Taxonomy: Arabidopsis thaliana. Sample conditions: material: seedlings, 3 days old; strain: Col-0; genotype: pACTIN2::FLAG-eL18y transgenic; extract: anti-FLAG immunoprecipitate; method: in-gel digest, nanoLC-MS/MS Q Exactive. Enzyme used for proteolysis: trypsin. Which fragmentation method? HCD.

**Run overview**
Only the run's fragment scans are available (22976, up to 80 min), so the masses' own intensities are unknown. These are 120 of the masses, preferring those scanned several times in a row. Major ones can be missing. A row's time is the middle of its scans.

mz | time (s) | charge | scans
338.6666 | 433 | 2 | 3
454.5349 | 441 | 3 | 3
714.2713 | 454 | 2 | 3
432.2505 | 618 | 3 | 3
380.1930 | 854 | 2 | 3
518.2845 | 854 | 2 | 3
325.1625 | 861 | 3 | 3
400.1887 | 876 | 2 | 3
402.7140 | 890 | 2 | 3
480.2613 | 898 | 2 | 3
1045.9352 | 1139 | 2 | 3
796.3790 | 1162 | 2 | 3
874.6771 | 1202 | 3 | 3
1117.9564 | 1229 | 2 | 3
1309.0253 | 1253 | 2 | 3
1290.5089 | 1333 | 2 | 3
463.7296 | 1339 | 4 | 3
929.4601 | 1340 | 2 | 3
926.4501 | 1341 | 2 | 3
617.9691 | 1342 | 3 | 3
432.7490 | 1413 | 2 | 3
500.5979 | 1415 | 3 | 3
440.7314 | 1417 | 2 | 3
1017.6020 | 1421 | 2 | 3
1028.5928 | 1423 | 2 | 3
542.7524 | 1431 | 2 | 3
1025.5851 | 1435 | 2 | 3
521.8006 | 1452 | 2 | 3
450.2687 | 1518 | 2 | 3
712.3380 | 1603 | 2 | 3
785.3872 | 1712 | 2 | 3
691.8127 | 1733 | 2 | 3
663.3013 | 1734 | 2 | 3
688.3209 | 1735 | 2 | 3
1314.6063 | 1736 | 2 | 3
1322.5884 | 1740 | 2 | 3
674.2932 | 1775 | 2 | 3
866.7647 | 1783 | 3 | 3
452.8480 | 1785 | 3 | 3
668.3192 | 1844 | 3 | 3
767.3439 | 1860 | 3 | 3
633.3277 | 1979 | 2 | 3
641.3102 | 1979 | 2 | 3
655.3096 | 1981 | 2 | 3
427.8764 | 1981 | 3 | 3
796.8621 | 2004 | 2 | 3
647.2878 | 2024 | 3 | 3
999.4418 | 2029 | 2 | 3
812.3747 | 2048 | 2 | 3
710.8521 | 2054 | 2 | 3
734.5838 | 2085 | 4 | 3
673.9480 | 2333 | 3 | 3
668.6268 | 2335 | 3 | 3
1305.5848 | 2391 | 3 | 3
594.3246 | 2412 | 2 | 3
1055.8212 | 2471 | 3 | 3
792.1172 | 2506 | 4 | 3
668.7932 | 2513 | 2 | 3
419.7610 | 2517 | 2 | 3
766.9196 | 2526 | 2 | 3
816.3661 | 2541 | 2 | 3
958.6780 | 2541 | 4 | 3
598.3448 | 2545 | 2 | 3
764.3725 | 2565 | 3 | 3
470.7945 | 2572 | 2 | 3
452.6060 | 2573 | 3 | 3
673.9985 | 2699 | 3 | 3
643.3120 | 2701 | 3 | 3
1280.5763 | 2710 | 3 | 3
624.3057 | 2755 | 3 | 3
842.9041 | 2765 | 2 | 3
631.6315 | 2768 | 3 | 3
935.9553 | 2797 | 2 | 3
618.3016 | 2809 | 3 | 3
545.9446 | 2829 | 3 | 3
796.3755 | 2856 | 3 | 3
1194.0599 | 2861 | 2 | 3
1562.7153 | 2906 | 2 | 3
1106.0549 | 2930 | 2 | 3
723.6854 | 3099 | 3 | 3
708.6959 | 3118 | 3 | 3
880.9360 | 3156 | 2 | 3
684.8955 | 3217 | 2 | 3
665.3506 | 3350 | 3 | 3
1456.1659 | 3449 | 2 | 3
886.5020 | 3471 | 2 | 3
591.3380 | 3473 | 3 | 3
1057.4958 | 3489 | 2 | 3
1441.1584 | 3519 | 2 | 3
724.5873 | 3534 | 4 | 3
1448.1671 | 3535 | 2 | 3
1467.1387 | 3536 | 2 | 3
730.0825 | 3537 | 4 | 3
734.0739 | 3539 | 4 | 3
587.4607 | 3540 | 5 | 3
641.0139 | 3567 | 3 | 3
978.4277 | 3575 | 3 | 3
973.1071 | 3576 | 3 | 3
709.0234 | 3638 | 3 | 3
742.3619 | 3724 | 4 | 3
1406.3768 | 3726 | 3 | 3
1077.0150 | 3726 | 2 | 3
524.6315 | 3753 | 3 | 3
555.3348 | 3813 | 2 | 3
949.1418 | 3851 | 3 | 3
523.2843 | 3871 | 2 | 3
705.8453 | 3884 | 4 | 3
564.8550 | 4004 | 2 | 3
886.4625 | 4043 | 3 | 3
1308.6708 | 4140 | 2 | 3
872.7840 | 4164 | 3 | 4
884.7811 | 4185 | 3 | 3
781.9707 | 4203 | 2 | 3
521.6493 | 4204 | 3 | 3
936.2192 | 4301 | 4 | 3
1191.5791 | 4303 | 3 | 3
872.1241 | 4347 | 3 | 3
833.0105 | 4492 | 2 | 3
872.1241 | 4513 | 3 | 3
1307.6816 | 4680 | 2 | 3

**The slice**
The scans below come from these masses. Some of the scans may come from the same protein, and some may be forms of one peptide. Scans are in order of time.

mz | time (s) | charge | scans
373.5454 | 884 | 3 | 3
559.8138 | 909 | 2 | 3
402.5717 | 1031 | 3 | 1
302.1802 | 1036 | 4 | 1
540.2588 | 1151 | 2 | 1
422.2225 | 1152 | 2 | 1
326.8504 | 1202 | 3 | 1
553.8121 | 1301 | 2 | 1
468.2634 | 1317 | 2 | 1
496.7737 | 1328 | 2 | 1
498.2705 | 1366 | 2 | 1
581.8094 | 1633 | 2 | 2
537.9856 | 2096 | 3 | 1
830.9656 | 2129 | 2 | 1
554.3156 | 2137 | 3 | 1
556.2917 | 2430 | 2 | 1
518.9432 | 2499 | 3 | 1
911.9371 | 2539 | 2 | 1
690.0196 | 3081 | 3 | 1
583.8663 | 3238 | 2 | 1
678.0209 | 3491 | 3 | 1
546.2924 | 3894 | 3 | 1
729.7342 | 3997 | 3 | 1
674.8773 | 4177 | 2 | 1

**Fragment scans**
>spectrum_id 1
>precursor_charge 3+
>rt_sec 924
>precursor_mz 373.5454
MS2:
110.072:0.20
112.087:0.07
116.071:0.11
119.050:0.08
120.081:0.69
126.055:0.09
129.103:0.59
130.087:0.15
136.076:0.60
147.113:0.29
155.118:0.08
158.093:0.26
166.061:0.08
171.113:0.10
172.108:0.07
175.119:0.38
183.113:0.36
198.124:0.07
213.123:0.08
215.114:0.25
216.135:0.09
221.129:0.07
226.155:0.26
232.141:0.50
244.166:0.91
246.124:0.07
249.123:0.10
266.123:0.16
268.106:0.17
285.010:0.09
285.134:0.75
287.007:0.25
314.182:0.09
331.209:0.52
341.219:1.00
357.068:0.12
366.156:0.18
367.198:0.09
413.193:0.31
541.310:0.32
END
Ion assignments:
- y1, 147.113
- y2, 244.166
- y3, 341.219
- y3++, 171.113
- b2, 216.135
- y1-H2O, 129.103
- y1-NH3, 130.087
- y2-H2O, 226.155
- b2-H2O, 198.124
- imm(F), 120.081
Possible sequences:
1. SKFTSNLPPK, 90%
From: Large ribosomal subunit protein eL33x (RPL35AD, P51422) (or a close relative)

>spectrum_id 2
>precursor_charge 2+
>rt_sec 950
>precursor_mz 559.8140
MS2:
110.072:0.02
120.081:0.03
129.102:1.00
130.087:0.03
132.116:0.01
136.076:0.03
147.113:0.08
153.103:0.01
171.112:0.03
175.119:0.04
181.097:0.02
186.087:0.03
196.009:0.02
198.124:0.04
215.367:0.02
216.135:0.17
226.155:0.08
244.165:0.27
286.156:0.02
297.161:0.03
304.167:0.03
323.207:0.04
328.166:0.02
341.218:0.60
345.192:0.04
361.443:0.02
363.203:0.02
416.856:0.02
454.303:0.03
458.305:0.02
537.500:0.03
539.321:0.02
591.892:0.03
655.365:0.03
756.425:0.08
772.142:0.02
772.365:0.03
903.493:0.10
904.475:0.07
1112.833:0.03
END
The same neutral mass as scan 1, at another charge and at about the same time. Shared peaks include that scan's b2, y1, y2 and y3.
Ion assignments:
- y1, 147.113
- y2, 244.165
- y3, 341.218
- y4, 454.303
- y7, 756.425
- y8, 903.493
- b2, 216.135
- b3, 363.203
- y1-H2O, 129.102
- y1-NH3, 130.087
- y2-H2O, 226.155
- y3-H2O, 323.207
- b2-H2O, 198.124
- b3-H2O, 345.192
- imm(F), 120.081
Possible sequences:
1. SKFTSNLPPK, 99%
From: Large ribosomal subunit protein eL33x (RPL35AD, P51422) (or a close relative)

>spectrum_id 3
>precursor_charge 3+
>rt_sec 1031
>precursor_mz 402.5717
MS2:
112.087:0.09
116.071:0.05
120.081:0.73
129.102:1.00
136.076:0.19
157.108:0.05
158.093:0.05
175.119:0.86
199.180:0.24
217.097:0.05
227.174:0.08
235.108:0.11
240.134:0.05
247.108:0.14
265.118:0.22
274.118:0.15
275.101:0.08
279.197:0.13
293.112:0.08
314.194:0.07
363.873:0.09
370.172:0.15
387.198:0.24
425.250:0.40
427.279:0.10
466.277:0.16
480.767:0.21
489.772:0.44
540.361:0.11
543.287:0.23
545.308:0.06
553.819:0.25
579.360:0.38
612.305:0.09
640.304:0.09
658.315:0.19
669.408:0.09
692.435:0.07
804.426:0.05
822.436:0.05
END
Ion assignments:
- y1, 175.119
- y4++, 279.197
- y6++, 425.250
- y7++, 489.772
- y8++, 553.819
- y1-H2O, 157.108
- y1-NH3, 158.093
- y2-NH3, 314.194
- y3-NH3, 427.279
- y4-NH3, 540.361
- y5-NH3, 669.408
- y7-H2O++, 480.767
- y8-NH3++, 545.308
- imm(R-NH3), 112.087
- imm(Y), 136.076
Possible sequences:
1. VKEYELLRR, 99%
From: Large ribosomal subunit protein uL5z (RPL11A, P42795) (or a close relative)

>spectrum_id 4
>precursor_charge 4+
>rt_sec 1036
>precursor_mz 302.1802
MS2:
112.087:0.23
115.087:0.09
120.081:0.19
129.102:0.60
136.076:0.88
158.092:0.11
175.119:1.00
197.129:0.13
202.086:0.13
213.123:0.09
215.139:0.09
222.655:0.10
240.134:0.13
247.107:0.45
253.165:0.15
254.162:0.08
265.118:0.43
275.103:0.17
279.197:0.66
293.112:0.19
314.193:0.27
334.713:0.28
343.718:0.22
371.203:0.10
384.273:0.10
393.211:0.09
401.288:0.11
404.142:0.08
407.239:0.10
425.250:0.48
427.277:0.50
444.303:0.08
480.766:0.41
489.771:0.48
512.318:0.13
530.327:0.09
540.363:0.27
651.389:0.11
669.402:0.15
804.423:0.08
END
Same neutral mass as scan 3, at another charge and at about the same time. The peaks in common include scan 3's y1, y4++, y6++ and y7++.
Ion assignments:
- y1, 175.119
- y3, 444.303
- y3++, 222.655
- y4++, 279.197
- y5++, 343.718
- y6++, 425.250
- y7++, 489.771
- y1-NH3, 158.092
- y2-NH3, 314.193
- y3-NH3, 427.277
- y4-NH3, 540.363
- y5-NH3, 669.402
- y5-H2O++, 334.713
- y7-H2O++, 480.766
- internal-EY-CO, 265.118
- internal-EY-H2O, 275.103
- internal-EY, 293.112
- internal-ELLR, 512.318
- imm(R-NH3), 112.087
- imm(Y), 136.076
Possible sequences:
1. VKEYELLRR, 99%
From: Large ribosomal subunit protein uL5z (RPL11A, P42795) (or a close relative)

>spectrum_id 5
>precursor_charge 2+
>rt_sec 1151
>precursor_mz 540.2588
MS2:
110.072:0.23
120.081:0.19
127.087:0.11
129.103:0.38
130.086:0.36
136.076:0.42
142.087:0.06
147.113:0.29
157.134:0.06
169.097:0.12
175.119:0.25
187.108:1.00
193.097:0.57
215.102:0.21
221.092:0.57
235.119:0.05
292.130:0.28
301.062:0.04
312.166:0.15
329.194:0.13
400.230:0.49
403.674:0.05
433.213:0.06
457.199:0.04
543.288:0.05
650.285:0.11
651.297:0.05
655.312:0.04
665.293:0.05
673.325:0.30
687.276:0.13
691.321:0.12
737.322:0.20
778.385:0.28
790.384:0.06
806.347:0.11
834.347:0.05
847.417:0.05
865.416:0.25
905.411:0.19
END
Ion assignments:
- y1, 147.113
- y6, 778.385
- y7, 865.416
- y7++, 433.213
- b2, 215.102
- b6, 687.276
- b7, 834.347
- y1-H2O, 129.103
- y1-NH3, 130.086
- y7-H2O, 847.417
- a2, 187.108
- a7, 806.347
- imm(H), 110.072
- imm(F), 120.081
Possible sequences:
1. DVSPHEFVK, carrying a sodium ion in place of a proton (+21.982 Da) at an undetermined site, 90%
From: Small ribosomal subunit protein eS19x (RPS19C, Q9FNP8)

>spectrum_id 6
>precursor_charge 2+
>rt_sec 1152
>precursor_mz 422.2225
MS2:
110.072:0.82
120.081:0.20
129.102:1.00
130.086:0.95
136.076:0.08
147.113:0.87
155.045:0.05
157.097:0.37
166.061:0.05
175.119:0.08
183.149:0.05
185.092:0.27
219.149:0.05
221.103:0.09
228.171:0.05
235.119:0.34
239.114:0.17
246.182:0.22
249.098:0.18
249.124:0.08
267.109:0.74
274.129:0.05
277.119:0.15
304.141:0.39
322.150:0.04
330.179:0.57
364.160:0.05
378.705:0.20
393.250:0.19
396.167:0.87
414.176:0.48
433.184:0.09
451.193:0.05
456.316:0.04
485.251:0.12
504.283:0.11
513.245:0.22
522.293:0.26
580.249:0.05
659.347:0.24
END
Ion assignments:
- y1, 147.113
- y2, 246.182
- y3, 393.250
- y4, 522.293
- y5, 659.347
- y5++, 330.179
- y6++, 378.705
- b2, 185.092
- b3, 322.150
- b4, 451.193
- y1-H2O, 129.102
- y1-NH3, 130.086
- y2-H2O, 228.171
- y4-H2O, 504.283
- b3-H2O, 304.141
- b4-H2O, 433.184
- b5-H2O, 580.249
- a2, 157.097
- internal-PH, 235.119
- internal-HE-CO, 239.114
- internal-HE-H2O, 249.098
- internal-EF-CO, 249.124
- internal-HE, 267.109
- internal-EF, 277.119
- internal-PHE, 364.160
- internal-HEF-H2O, 396.167
- internal-HEF, 414.176
- internal-HEFV, 513.245
- imm(H), 110.072
- imm(F), 120.081
Possible sequences:
1. SPHEFVK, 99%
From: Small ribosomal subunit protein eS19x (RPS19C, Q9FNP8)

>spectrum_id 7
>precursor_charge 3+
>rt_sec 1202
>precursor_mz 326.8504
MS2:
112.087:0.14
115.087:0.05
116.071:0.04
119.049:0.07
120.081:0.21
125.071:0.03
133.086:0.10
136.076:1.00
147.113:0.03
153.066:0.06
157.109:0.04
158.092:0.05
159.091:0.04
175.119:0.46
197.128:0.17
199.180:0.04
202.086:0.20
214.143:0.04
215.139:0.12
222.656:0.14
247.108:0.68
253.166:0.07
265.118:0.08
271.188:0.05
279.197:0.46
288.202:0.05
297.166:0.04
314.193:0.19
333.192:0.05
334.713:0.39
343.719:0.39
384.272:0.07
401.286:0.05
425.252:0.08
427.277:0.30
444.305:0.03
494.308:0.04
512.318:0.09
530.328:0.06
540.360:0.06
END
Compared with scan 4, this peptide measures about 227.16 Da lighter. Recurring here: that scan's y1, y3, y3++, y4++, y5++ and y6++.
Ion assignments:
- y1, 175.119
- y3, 444.305
- y3++, 222.656
- y4++, 279.197
- y5++, 343.719
- y6++, 425.252
- y1-H2O, 157.109
- y1-NH3, 158.092
- y2-NH3, 314.193
- y3-NH3, 427.277
- y3-NH3++, 214.143
- y4-NH3, 540.360
- y5-H2O++, 334.713
- a2, 265.118
- internal-ELLR, 512.318
- imm(R-NH3), 112.087
- imm(Y), 136.076
Possible sequences:
1. EYELLRR, 99%
From: Large ribosomal subunit protein uL5z (RPL11A, P42795) (or a close relative)

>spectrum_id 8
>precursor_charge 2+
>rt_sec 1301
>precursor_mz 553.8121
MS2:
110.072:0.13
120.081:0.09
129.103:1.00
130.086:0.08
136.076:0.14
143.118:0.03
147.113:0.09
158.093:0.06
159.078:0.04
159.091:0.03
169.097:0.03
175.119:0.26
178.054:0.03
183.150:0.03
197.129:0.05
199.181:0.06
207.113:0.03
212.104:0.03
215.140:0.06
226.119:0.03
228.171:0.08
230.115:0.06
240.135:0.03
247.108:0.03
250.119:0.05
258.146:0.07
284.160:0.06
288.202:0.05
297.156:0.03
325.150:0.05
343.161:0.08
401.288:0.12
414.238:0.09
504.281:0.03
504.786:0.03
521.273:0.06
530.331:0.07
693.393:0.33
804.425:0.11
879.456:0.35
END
Ion assignments:
- y1, 175.119
- y2, 288.202
- y3, 401.288
- y4, 530.331
- y5, 693.393
- y6, 879.456
- y7++, 504.281
- b2, 228.171
- b3, 414.238
- y1-NH3, 158.093
- imm(Y), 136.076
- y7++ M+1, 504.786
Possible sequences:
1. VKE[Carbamidomethyl]YELLR, 90%
From: Large ribosomal subunit protein uL5z (RPL11A, P42795) (or a close relative)

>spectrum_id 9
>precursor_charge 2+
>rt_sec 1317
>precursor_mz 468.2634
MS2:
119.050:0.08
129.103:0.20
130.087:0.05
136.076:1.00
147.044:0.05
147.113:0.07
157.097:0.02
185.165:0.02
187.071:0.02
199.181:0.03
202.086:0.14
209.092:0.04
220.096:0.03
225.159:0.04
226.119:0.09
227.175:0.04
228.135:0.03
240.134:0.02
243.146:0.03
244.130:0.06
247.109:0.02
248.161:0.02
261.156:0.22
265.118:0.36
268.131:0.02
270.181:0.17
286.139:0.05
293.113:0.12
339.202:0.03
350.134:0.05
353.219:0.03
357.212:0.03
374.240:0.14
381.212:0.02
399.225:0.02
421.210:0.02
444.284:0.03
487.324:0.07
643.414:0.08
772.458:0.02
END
Ion assignments:
- y1, 147.113
- y2, 261.156
- y3, 374.240
- y4, 487.324
- y6, 643.414
- y7, 772.458
- b2, 293.113
- b3, 350.134
- y1-H2O, 129.103
- y1-NH3, 130.087
- y2-H2O, 243.146
- y2-NH3, 244.130
- y3-NH3, 357.212
- a2, 265.118
- internal-GV, 157.097
- internal-EG, 187.071
- internal-IL-CO, 199.181
- internal-IL, 227.175
- internal-LN, 228.135
- internal-EGV-H2O, 268.131
- internal-GVI, 270.181
- internal-EGV, 286.139
- internal-EGVI, 399.225
- imm(Y), 136.076
Possible sequences:
1. YEGVILNK, 99%
From: Large ribosomal subunit protein uL5z (RPL11A, P42795) (or a close relative)

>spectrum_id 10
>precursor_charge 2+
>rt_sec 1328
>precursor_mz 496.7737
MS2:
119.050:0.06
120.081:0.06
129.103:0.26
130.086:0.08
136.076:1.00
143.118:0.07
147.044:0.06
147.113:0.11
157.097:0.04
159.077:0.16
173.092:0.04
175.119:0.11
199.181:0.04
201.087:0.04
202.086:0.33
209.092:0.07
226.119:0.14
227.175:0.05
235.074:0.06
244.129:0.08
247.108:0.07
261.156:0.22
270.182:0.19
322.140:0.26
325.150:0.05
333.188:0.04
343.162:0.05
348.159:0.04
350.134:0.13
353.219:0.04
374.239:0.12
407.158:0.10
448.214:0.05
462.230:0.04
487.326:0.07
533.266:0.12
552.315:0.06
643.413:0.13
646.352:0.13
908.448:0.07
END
Ion assignments:
- y1, 147.113
- y2, 261.156
- y3, 374.239
- y4, 487.326
- y6, 643.413
- b2, 350.134
- b3, 407.158
- y1-H2O, 129.103
- y1-NH3, 130.086
- y2-NH3, 244.129
- a2, 322.140
- internal-GV, 157.097
- internal-IL-CO, 199.181
- internal-IL, 227.175
- internal-GVI, 270.182
- internal-E[Carbamidomethyl]GV-H2O, 325.150
- internal-E[Carbamidomethyl]GV, 343.162
- imm(Y), 136.076
Possible sequences:
1. YE[Carbamidomethyl]GVILNK, 40%
2. [Carbamidomethyl]-YEGVILNK, 35%
The doubt is over which residue is modified.
From: Large ribosomal subunit protein uL5z (RPL11A, P42795) (or a close relative), if the peptide is right

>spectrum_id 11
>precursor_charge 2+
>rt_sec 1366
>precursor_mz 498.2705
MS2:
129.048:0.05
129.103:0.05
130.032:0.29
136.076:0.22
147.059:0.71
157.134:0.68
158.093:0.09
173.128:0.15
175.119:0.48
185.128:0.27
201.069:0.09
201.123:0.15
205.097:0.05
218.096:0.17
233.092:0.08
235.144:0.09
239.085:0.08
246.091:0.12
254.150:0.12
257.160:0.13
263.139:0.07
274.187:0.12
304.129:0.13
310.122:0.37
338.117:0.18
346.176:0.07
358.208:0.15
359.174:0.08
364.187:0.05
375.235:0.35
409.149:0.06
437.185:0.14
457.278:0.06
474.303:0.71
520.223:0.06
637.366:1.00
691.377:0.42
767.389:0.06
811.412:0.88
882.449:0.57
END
Ion assignments:
- y1, 175.119
- y2, 274.187
- y3, 375.235
- y4, 474.303
- y5, 637.366
- y6, 811.412
- y7, 882.449
- b2, 185.128
- b3, 359.174
- y1-NH3, 158.093
- y2-NH3, 257.160
- y3-NH3, 358.208
- y4-NH3, 457.278
- a2, 157.134
- internal-VT-CO, 173.128
- internal-VT, 201.123
- internal-AC[Propionamide]-CO, 218.096
- internal-YV-CO, 235.144
- internal-AC[Propionamide], 246.091
- internal-YV, 263.139
- internal-C[Propionamide]Y-CO, 310.122
- internal-C[Propionamide]Y, 338.117
- internal-YVT-H2O, 346.176
- internal-YVT, 364.187
- internal-C[Propionamide]YV, 437.185
- imm(Y), 136.076
Possible sequences:
1. IAC[Propionamide]YVTVR, 90%
From: Large ribosomal subunit protein uL5z (RPL11A, P42795) (or a close relative)

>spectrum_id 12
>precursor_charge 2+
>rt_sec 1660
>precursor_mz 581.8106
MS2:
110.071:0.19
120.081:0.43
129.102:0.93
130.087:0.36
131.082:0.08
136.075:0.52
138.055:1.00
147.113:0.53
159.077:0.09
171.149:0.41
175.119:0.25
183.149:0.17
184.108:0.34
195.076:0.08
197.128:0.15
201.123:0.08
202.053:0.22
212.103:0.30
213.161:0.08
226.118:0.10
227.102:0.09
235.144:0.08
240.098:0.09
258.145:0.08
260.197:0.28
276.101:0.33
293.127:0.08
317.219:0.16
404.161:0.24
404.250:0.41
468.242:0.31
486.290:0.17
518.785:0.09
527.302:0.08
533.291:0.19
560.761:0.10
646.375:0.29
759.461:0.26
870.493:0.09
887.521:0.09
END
Ion assignments:
- y1, 147.113
- y2, 260.197
- y3, 317.219
- y4, 404.250
- y5, 533.291
- y6, 646.375
- y7, 759.461
- y8, 887.521
- b2, 276.101
- b3, 404.161
- y1-H2O, 129.102
- y1-NH3, 130.087
- y5-H2O++, 258.145
- y8-NH3, 870.493
- b2-CH4SO, 212.103
Possible sequences:
1. [Carbamidomethyl]-AM[Oxidation]QLLESGLK, 90%
From: Large ribosomal subunit protein uL5z (RPL11A, P42795) (or a close relative)

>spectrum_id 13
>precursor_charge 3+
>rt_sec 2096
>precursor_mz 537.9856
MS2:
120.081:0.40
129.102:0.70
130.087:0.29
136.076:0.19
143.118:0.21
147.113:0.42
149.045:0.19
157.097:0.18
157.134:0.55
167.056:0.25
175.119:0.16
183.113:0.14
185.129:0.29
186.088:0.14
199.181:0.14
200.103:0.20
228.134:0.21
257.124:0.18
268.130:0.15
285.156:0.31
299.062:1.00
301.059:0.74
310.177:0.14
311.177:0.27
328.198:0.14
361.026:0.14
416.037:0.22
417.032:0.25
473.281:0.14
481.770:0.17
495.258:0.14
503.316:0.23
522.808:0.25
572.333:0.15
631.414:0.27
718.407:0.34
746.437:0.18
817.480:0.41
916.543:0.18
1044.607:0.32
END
Ion assignments:
- y1, 147.113
- y5, 503.316
- y6, 631.414
- y7, 746.437
- y8, 817.480
- y9, 916.543
- y11, 1044.607
- y11++, 522.808
- y12++, 572.333
- b2, 185.129
- y1-H2O, 129.102
- y1-NH3, 130.087
- a2, 157.134
- internal-VGA, 228.134
- internal-AQG, 257.124
- internal-QGV, 285.156
Possible sequences:
1. IAQGVVGAVADKGSVLK, 99%
From: Inosine-5'-monophosphate dehydrogenase 2 (At1g16350, Q9SA34) (or a close relative)

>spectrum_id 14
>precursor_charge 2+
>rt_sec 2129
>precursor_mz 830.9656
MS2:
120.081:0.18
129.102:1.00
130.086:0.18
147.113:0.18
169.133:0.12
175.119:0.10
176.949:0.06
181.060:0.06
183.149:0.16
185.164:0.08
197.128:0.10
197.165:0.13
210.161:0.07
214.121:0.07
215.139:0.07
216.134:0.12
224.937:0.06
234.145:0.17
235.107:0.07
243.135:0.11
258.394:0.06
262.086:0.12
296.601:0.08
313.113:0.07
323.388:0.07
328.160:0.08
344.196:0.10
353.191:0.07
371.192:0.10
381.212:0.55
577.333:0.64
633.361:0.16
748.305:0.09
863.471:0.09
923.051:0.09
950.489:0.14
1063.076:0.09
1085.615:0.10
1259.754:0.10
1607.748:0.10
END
Ion assignments:
- y1, 147.113
- y2, 234.145
- y3, 381.212
- y5, 577.333
- y8, 863.471
- y9, 950.489
- y1-H2O, 129.102
- y1-NH3, 130.086
- y2-H2O, 216.134
- b2-H2O, 210.161
- internal-PVF, 344.196
- internal-LEQ, 371.192
- imm(F), 120.081
Possible sequences:
1. KVLEQLSGQTPVFSK, 90%
From: Large ribosomal subunit protein uL5z (RPL11A, P42795) (or a close relative)

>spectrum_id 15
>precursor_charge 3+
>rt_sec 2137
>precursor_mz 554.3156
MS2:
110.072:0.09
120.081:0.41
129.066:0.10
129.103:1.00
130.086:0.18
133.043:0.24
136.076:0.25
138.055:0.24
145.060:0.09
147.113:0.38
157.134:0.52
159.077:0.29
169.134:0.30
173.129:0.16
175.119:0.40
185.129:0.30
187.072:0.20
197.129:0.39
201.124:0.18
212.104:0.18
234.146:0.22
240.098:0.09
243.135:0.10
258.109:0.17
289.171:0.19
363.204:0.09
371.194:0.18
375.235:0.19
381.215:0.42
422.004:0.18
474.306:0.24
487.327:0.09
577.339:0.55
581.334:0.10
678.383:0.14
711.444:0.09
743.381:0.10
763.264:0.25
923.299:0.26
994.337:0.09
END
Same neutral mass as scan 14, at another charge and at about the same time. The peaks in common include that scan's y1, y2, y3 and y5.
Ion assignments:
- y1, 147.113
- y2, 234.146
- y3, 381.215
- y5, 577.339
- y5++, 289.171
- y6, 678.383
- b6, 711.444
- y1-H2O, 129.103
- y1-NH3, 130.086
- y3-H2O, 363.204
- b5-NH3, 581.334
- internal-LEQ, 371.194
- imm(F), 120.081
Possible sequences:
1. KVLEQLSGQTPVFSK, 90%
From: Large ribosomal subunit protein uL5z (RPL11A, P42795) (or a close relative)

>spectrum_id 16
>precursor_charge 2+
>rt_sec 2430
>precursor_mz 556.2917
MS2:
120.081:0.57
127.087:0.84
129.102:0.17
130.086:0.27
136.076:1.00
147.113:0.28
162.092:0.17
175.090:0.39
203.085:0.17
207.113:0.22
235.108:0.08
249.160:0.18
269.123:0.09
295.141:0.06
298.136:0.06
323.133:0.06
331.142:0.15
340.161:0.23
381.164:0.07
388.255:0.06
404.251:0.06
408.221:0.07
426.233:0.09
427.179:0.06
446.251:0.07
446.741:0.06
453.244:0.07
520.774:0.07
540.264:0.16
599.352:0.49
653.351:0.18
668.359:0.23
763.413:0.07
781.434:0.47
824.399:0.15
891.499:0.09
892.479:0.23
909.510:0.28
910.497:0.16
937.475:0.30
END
Ion assignments:
- y1, 147.113
- y4, 404.251
- y6, 668.359
- y7, 781.434
- y8, 909.510
- y9++, 520.774
- b2, 203.085
- b3, 331.142
- y1-H2O, 129.102
- y1-NH3, 130.086
- y8-H2O, 891.499
- y8-NH3, 892.479
- y8-H2O++, 446.251
- y8-NH3++, 446.741
- a2, 175.090
Possible sequences:
1. AMQLLESGLK, carrying a sodium ion in place of a proton (+21.982 Da) at an undetermined site, 90%
From: Large ribosomal subunit protein uL5z (RPL11A, P42795) (or a close relative)

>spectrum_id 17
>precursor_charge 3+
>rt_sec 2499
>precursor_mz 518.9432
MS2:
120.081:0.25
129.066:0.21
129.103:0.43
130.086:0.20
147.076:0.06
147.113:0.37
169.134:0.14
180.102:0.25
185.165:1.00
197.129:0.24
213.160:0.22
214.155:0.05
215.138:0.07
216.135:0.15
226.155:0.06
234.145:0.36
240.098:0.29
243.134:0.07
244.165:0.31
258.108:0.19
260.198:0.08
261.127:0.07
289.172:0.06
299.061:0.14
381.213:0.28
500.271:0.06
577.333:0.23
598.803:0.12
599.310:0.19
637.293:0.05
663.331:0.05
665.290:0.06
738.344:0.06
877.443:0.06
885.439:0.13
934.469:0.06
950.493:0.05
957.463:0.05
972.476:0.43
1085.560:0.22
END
Ion assignments: no ion series assigned
Possible sequences: no peptide assigned

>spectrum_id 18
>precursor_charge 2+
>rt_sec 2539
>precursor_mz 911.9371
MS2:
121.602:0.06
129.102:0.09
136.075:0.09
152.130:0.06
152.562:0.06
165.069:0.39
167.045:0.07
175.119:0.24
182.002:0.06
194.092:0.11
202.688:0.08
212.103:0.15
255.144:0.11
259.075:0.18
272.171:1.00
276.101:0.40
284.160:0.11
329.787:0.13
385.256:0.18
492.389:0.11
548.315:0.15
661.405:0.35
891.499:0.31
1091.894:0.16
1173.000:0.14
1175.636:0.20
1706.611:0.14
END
Ion assignments:
- y1, 175.119
- y2, 272.171
- y3, 385.256
- y4, 548.315
- y5, 661.405
- y7, 891.499
- y10, 1175.636
- b2, 276.101
- y2-NH3, 255.144
- b2-CH4SO, 212.103
- b2-NH3, 259.075
- imm(Y), 136.075
Possible sequences:
1. M[Oxidation]QNEEGQVTELYIPR, 99%
From: Small ribosomal subunit protein eS21y (RPS21C, Q3E902)

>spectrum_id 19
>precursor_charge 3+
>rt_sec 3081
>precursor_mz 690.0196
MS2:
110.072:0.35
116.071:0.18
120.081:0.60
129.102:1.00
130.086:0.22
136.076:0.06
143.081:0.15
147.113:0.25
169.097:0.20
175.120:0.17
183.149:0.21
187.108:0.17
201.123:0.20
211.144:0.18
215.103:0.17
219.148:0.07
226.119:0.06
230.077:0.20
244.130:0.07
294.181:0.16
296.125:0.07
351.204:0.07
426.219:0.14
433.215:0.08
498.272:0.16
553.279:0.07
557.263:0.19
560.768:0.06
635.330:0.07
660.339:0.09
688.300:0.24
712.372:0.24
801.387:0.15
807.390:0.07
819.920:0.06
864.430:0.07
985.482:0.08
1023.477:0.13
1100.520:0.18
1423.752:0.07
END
Ion assignments:
- y1, 147.113
- y2, 294.181
- y4, 498.272
- y5, 635.330
- y7, 864.430
- y9, 1100.520
- y12++, 712.372
- b10++, 553.279
- y1-H2O, 129.102
- y1-NH3, 130.086
- imm(H), 110.072
- imm(F), 120.081
Possible sequences:
1. STKDNVPLIDVTQHGFFK + a sodium ion in place of a proton (+21.982 Da) (site open), 40%
From: Large ribosomal subunit protein uL15x (RPL27AC, P49637), if the peptide is right

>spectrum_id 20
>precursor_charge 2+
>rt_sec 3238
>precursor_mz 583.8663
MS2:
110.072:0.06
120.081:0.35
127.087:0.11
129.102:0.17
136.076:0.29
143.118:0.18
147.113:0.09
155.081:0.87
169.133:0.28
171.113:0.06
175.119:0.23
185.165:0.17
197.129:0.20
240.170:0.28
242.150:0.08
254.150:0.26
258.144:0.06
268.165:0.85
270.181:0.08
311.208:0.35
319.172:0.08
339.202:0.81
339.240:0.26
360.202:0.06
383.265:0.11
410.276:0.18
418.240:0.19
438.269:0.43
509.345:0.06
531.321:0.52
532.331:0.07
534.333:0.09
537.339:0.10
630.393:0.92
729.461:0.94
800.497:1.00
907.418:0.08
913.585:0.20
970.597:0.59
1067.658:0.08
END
Ion assignments:
- y1, 175.119
- y3, 319.172
- y4, 418.240
- y5, 531.321
- y6, 630.393
- y7, 729.461
- y8, 800.497
- y9, 913.585
- y10, 970.597
- y11, 1067.658
- y11++, 534.333
- b2, 197.129
- b3, 254.150
- b5, 438.269
- b6, 537.339
- a2, 169.133
- a5, 410.276
- a6, 509.345
- internal-PG-CO, 127.087
- internal-GL-CO, 143.118
- internal-PG, 155.081
- internal-GL, 171.113
- internal-GLA, 242.150
- internal-PGL, 268.165
- internal-AVV, 270.181
- internal-PGLA, 339.202
- internal-LAVV, 383.265
Possible sequences:
1. VPGLAVVIVGSR, 99%
From: Bifunctional protein FolD 2 (FOLD2, Q9LHH7)

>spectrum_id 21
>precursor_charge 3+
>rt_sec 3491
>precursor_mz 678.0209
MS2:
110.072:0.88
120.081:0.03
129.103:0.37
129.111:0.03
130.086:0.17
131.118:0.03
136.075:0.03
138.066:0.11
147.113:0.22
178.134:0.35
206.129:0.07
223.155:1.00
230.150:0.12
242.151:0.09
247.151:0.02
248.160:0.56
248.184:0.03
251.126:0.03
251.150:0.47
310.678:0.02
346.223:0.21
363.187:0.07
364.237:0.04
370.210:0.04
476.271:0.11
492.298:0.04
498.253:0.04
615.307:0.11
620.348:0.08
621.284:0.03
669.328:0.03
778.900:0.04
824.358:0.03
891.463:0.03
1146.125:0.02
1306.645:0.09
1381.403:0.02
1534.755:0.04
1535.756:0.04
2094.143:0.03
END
Ion assignments:
- y1, 147.113
- y2, 248.160
- y3, 363.187
- y4, 476.271
- y15++, 891.463
- b2, 251.150
- b3, 364.237
- b4, 492.298
- b5, 620.348
- b5++, 310.678
- b13++, 778.900
- y1-H2O, 129.103
- y1-NH3, 130.086
- y2-H2O, 230.150
- b3-H2O, 346.223
- a2, 223.155
- internal-LQ, 242.151
- internal-LQQ, 370.210
- imm(H), 110.072
Possible sequences:
1. HILQQLQTMNIVDLDTK + a sodium ion in place of a proton (+21.982 Da) (site open), 90%
From: Small ribosomal subunit protein eS19x (RPS19C, Q9FNP8)

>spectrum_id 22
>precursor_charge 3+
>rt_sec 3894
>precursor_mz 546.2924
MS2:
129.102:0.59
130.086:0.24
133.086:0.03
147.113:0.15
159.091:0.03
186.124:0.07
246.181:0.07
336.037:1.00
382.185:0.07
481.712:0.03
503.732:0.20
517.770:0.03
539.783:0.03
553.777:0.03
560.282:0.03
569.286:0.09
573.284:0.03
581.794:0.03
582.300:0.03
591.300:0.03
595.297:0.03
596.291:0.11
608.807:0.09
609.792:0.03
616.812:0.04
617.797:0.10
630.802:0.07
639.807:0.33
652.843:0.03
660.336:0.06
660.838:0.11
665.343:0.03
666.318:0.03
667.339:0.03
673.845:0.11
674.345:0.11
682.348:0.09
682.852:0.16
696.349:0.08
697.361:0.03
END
Ion assignments:
- y1, 147.113
- y2, 246.181
- y11++, 682.852
- b6, 666.318
- b7++, 382.185
- b10++, 582.300
- b11++, 639.807
- b12++, 696.349
- y1-H2O, 129.102
- y1-NH3, 130.086
- y10-NH3++, 617.797
- y11-H2O++, 673.845
- y11-NH3++, 674.345
- b10-H2O++, 573.284
- b11-H2O++, 630.802
- imm(W), 159.091
Possible sequences:
1. SGKIELPLWTDIVK + a calcium ion in place of two protons (+37.947 Da) (site open), 90%
From: Small ribosomal subunit protein eS19x (RPS19C, Q9FNP8) (or a close relative)

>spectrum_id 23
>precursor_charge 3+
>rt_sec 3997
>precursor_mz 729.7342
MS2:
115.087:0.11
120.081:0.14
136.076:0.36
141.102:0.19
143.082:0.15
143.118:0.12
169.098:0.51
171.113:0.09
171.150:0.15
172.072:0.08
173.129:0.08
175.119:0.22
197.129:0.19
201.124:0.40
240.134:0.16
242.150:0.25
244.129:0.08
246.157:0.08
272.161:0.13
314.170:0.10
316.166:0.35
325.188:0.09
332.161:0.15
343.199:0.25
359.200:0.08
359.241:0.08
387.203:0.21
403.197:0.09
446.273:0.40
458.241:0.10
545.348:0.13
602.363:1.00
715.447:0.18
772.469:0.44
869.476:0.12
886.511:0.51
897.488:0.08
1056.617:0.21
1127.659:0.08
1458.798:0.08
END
Ion assignments:
- y1, 175.119
- y2, 246.157
- y3, 359.241
- y4, 446.273
- y5, 545.348
- y6, 602.363
- y7, 715.447
- y8, 772.469
- y9, 886.511
- y11, 1056.617
- y12, 1127.659
- y15, 1458.798
- b2, 143.082
- b3, 242.150
- b4, 343.199
- b10, 897.488
- b4-H2O, 325.188
- a2, 115.087
- internal-PA-CO, 141.102
- internal-AV-CO, 143.118
- internal-PA, 169.098
- internal-AV, 171.113
- internal-NG, 172.072
- internal-VT-CO, 173.129
- internal-VT, 201.124
- internal-APA, 240.134
- internal-GVS, 244.129
- internal-AVT, 272.161
- internal-PAF, 316.166
- internal-PAY, 332.161
- internal-PAFA, 387.203
- internal-APAY, 403.197
- imm(F), 120.081
- imm(Y), 136.076
Possible sequences:
1. AAVTPAFAPAYAGINGLGVSLAR, 99%
From: Germin-like protein subfamily 3 member 3 (GER3, P94072)

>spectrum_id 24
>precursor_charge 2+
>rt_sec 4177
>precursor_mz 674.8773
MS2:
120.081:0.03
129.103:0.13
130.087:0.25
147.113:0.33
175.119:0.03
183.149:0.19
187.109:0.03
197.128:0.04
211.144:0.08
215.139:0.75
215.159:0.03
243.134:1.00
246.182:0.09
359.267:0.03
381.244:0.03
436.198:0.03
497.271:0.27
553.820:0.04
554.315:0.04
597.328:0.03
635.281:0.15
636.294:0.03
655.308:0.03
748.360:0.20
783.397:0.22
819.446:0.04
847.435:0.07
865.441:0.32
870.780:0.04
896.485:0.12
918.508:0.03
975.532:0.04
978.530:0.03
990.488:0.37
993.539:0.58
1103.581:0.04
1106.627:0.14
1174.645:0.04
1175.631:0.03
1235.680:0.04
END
Ion assignments:
- y1, 147.113
- y2, 246.182
- y3, 359.267
- y5, 597.328
- y6, 783.397
- y7, 896.485
- y8, 993.539
- y8++, 497.271
- y9, 1106.627
- y9++, 553.820
- y10, 1235.680
- b2, 243.134
- b8, 990.488
- b9, 1103.581
- y1-H2O, 129.103
- y1-NH3, 130.087
- y8-H2O, 975.532
- a2, 215.139
- internal-LP-CO, 183.149
- internal-LP, 211.144
- internal-PLWTD[Cation:Na], 635.281
Possible sequences:
1. IELPLWTDIVK and a sodium ion in place of a proton (+21.982 Da), position not fixed by the fragments, 90%
From: Small ribosomal subunit protein eS19x (RPS19C, Q9FNP8) (or a close relative)

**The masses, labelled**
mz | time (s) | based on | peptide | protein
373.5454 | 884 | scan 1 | SKFTSNLPPK | RPL35AD (or a close relative)
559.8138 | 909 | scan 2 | SKFTSNLPPK | RPL35AD (or a close relative)
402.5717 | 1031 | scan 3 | VKEYELLRR | RPL11A (or a close relative)
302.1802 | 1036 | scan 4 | VKEYELLRR | RPL11A (or a close relative)
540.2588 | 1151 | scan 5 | DVSPHEFVK and a sodium ion in place of a proton (+21.982 Da), position not fixed by the fragments | RPS19C
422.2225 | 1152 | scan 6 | SPHEFVK | RPS19C
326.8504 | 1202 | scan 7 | EYELLRR | RPL11A (or a close relative)
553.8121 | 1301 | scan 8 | VKE[Carbamidomethyl]YELLR | RPL11A (or a close relative)
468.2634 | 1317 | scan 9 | YEGVILNK | RPL11A (or a close relative)
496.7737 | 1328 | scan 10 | YE[Carbamidomethyl]GVILNK (only a guess) | RPL11A (or a close relative), if the peptide is right
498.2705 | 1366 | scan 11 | IAC[Propionamide]YVTVR | RPL11A (or a close relative)
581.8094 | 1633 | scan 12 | [Carbamidomethyl]-AM[Oxidation]QLLESGLK | RPL11A (or a close relative)
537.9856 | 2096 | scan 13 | IAQGVVGAVADKGSVLK | At1g16350 (or a close relative)
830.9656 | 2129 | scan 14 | KVLEQLSGQTPVFSK | RPL11A (or a close relative)
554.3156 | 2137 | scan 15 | KVLEQLSGQTPVFSK | RPL11A (or a close relative)
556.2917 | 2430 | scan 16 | AMQLLESGLK and a sodium ion in place of a proton (+21.982 Da), position not fixed by the fragments | RPL11A (or a close relative)
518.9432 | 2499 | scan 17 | not assigned | -
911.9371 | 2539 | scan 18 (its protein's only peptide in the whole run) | M[Oxidation]QNEEGQVTELYIPR | RPS21C (rests on one peptide)
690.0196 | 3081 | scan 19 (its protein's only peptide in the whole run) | STKDNVPLIDVTQHGFFK with a sodium ion in place of a proton (+21.982 Da); the site is not settled (only a guess) | RPL27AC, if the peptide is right (rests on one peptide)
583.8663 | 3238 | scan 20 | VPGLAVVIVGSR | FOLD2
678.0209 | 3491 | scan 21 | HILQQLQTMNIVDLDTK with a sodium ion in place of a proton (+21.982 Da) (unlocalised) | RPS19C
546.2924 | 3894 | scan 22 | SGKIELPLWTDIVK with a calcium ion in place of two protons (+37.947 Da); the site is not settled | RPS19C (or a close relative)
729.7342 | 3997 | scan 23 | AAVTPAFAPAYAGINGLGVSLAR | GER3
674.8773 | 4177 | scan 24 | IELPLWTDIVK + a sodium ion in place of a proton (+21.982 Da) (site open) | RPS19C (or a close relative)

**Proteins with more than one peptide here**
- Scans 3, 4, 7, 8, 9, 11, 12, 14, 15 and 16: 7 peptides of Large ribosomal subunit protein uL5z (RPL11A, P42795). These scans cover residues 37-51, 67-74, 78-96 and 169-176 of its 182 residues. Each could also come from a close relative. Scan 10 may belong here too.
- Scans 5, 6, 21, 22 and 24: 5 peptides of Small ribosomal subunit protein eS19x (RPS19C, Q9FNP8). These scans cover residues 9-17, 26-39 and 103-119 of its 143 residues. 2 of the peptides could also come from a close relative.